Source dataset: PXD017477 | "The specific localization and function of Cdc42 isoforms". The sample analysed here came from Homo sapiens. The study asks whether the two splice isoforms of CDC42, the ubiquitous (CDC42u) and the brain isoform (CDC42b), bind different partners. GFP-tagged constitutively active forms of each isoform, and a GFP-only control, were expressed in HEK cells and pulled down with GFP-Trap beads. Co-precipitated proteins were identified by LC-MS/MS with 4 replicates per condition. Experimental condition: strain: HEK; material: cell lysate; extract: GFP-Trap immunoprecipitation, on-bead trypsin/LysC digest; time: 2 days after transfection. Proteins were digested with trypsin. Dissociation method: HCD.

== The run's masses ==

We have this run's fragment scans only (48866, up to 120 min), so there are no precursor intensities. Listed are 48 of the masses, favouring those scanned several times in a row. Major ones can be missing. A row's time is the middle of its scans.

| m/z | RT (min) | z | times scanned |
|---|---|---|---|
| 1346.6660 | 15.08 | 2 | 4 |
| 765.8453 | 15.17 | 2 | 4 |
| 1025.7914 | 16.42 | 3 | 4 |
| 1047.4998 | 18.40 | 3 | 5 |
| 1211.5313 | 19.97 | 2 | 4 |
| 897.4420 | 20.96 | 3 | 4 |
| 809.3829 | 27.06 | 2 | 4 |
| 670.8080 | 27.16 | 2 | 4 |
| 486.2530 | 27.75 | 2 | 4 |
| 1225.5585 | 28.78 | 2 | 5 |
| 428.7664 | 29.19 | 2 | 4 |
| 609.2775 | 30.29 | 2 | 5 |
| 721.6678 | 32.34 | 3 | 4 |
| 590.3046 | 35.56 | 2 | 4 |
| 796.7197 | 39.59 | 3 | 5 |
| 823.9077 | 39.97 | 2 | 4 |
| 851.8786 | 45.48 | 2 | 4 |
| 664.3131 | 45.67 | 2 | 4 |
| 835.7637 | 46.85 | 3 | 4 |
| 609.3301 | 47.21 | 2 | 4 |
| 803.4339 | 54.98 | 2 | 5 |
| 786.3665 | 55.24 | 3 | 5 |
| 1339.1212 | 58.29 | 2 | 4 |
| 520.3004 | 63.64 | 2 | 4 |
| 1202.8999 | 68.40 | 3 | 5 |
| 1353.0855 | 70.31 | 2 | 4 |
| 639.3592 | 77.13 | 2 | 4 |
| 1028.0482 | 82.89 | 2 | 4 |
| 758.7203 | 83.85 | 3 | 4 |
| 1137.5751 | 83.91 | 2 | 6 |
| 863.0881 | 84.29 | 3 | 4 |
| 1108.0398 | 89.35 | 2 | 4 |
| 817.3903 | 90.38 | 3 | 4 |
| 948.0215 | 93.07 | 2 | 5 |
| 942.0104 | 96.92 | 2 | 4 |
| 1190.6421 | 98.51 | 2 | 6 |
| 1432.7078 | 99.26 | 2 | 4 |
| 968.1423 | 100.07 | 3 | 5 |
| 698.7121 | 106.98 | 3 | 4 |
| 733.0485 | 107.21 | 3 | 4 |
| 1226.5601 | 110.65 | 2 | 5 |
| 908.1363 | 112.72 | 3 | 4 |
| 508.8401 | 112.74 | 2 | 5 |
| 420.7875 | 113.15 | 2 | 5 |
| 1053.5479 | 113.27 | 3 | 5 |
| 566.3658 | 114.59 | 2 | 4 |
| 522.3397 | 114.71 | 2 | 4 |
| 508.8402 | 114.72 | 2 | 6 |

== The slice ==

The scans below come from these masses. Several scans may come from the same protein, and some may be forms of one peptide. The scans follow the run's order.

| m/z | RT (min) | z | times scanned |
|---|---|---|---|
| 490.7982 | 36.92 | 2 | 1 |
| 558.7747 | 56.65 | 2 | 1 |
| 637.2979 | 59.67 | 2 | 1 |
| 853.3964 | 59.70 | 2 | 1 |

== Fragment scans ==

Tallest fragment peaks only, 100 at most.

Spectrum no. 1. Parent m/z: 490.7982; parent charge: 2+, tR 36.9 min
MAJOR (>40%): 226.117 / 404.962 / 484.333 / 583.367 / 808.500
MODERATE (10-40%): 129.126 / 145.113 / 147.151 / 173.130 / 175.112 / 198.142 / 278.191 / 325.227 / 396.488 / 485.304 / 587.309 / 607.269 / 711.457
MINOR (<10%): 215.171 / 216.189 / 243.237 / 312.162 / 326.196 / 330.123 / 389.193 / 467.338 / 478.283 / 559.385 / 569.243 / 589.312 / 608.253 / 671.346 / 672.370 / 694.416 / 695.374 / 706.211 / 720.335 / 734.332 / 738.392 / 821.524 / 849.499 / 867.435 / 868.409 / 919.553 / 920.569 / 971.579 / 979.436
Hits:
* ATPQVPVLR [high]
Interpreted peaks: y1 = 175.11, y4 = 484.33, y6-NH3 = 694.42, y6 = 711.46, y7 = 808.50

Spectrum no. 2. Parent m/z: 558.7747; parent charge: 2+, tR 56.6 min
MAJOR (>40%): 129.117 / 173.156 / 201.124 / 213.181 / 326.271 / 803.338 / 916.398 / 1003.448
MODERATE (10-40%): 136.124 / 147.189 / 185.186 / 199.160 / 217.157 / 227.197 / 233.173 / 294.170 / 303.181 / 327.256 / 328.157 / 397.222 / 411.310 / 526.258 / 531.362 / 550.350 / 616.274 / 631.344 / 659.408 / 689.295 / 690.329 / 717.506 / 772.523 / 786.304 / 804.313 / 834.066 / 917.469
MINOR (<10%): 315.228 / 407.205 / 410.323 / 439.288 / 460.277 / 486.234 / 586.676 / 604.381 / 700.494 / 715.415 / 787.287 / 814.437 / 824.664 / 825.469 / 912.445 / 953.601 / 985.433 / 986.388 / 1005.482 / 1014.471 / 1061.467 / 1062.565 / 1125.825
Hits:
* LSLNYECFK [high]
Interpreted peaks: b2 = 201.12, y2 = 294.17, y5 = 689.30, y6-NH3 = 786.30, y6 = 803.34, y7 = 916.40, y8-H2O = 985.43, y8 = 1003.45

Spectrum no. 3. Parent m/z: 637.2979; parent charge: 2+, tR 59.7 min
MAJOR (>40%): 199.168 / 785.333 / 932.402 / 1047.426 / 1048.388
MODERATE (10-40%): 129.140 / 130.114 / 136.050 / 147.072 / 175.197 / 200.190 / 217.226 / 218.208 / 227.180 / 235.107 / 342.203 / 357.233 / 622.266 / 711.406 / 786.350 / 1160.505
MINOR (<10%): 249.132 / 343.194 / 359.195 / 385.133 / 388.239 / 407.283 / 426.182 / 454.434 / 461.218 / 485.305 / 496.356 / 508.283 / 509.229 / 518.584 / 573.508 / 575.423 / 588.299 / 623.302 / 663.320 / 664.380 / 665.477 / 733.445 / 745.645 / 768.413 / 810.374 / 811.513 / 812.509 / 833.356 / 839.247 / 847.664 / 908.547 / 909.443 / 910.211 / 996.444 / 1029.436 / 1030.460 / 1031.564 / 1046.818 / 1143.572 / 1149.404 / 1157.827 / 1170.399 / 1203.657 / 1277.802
Hits:
* LLDFYNCTER [high]
Interpreted peaks: b2 = 227.18, b3 = 342.20, y5 = 622.27, y6 = 785.33, y6 isotope = 786.35, y7 = 932.40, y8-H2O = 1029.44, y8 = 1047.43, y9 = 1160.51

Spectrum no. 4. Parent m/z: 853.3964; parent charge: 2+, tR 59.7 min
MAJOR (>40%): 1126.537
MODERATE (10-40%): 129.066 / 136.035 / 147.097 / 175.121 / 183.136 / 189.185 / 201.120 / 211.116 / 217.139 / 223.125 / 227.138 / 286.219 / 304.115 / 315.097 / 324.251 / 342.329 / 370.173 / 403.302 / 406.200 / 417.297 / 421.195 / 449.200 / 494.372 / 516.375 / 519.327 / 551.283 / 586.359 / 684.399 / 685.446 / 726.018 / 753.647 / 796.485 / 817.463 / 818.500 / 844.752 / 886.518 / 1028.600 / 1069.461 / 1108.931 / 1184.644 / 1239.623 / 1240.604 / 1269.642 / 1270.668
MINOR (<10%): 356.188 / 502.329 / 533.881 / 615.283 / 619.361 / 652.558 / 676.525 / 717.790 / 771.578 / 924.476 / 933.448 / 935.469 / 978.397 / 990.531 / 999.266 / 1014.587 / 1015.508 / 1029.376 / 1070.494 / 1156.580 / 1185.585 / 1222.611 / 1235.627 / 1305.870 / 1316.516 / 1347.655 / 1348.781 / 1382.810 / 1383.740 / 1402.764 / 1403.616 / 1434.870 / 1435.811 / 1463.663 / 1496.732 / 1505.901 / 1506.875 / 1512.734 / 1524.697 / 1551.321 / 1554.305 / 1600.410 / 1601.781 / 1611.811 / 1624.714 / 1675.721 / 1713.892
Hits:
* SESYIGGNCYILSGSR [high]
Interpreted peaks: y1 = 175.12, b3 = 304.12, y4 = 406.20, y11 = 1126.54, y12-NH3 = 1222.61, y12 = 1239.62

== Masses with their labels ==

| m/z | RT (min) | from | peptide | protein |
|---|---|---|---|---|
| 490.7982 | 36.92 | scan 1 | ATPQVPVLR | TUBGCP2 |
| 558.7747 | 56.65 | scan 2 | LSLNYECFK | LTN1 |
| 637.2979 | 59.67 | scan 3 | LLDFYNCTER | DNMBP |
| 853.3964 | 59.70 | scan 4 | SESYIGGNCYILSGSR | LRBA |